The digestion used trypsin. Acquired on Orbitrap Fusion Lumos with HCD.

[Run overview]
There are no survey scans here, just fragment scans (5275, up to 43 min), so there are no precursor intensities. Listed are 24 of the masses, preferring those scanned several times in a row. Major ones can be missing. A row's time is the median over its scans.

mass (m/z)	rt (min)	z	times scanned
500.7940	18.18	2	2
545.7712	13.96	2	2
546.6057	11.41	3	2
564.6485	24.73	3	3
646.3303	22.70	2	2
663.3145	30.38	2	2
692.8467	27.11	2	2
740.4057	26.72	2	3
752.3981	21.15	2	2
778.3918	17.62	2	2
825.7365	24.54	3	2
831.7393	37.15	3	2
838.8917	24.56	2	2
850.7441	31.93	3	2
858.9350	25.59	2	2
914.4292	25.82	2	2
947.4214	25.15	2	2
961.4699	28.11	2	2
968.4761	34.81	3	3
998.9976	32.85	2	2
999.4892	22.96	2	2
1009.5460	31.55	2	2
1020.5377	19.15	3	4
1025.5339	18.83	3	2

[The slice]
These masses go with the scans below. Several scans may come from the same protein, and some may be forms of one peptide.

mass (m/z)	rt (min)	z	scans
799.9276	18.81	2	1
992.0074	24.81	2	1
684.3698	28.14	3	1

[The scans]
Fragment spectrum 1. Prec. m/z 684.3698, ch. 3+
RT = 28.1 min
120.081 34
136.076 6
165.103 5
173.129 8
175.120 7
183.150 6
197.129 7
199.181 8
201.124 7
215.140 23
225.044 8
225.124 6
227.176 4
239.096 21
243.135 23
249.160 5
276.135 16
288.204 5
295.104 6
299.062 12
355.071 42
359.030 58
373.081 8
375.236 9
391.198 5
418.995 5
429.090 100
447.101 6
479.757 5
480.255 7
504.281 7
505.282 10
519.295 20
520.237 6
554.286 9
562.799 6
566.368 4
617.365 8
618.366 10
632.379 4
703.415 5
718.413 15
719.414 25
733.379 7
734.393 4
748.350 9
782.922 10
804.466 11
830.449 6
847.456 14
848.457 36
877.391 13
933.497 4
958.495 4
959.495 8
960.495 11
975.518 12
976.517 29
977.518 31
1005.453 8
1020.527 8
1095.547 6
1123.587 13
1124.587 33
Annotation: 175.12 y1, 288.20 y2, 977.52 y8, 391.20 b3, 504.28 b4, 617.37 b5, 959.50 y8-H2O, 960.50 y8-NH3, 480.26 y8-H2O++, 136.08 imm Y
Putative peptide: [+57.0215]-YGLLIAKEEMDKVDTLR
Estimated confidence: 0.35

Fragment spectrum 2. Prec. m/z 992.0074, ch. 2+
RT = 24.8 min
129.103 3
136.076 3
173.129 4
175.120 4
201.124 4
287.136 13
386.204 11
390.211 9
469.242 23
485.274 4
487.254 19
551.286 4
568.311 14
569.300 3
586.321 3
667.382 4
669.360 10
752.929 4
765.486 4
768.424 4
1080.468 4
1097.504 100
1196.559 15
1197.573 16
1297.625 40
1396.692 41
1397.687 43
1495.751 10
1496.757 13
Annotation: 175.12 y1, 390.21 y3, 1097.50 y9, 1297.63 y11, 1396.69 y12, 1495.75 y13, 201.12 b2, 487.25 b5, 586.32 b6, 1080.47 y9-NH3, 469.24 b5-H2O, 568.31 b6-H2O, 569.30 b6-NH3, 667.38 b7-H2O, 768.42 b8-H2O, 173.13 a2, 287.14 int. TNA, 386.20 int. VTNA, 136.08 imm Y, 1397.69 y12 isotope, 1496.76 y13 isotope
Putative peptide: TVTNAVVTVPAYFNDSQR via the M+1 peak
Estimated confidence: 0.90
Source protein: Heat shock protein family A (Hsp70) member 8 (HSPA8, A0A286ZWK2)

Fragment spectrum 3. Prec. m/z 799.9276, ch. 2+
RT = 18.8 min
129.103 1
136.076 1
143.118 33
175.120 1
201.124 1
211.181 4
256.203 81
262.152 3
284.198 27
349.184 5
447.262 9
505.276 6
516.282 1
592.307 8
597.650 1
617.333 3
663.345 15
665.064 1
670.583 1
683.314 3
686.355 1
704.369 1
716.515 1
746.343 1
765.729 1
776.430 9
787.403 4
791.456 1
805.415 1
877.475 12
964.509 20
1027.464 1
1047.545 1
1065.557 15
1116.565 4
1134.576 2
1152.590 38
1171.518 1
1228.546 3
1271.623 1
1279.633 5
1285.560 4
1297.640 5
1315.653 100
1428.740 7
Annotation: no ion series assigned
Putative peptide: unidentified

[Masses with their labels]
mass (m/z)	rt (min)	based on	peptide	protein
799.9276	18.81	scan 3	not assigned	-
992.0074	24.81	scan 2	TVTNAVVTVPAYFNDSQR via the M+1 peak	HSPA8
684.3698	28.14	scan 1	[+57.0215]-YGLLIAKEEMDKVDTLR (only a guess)	-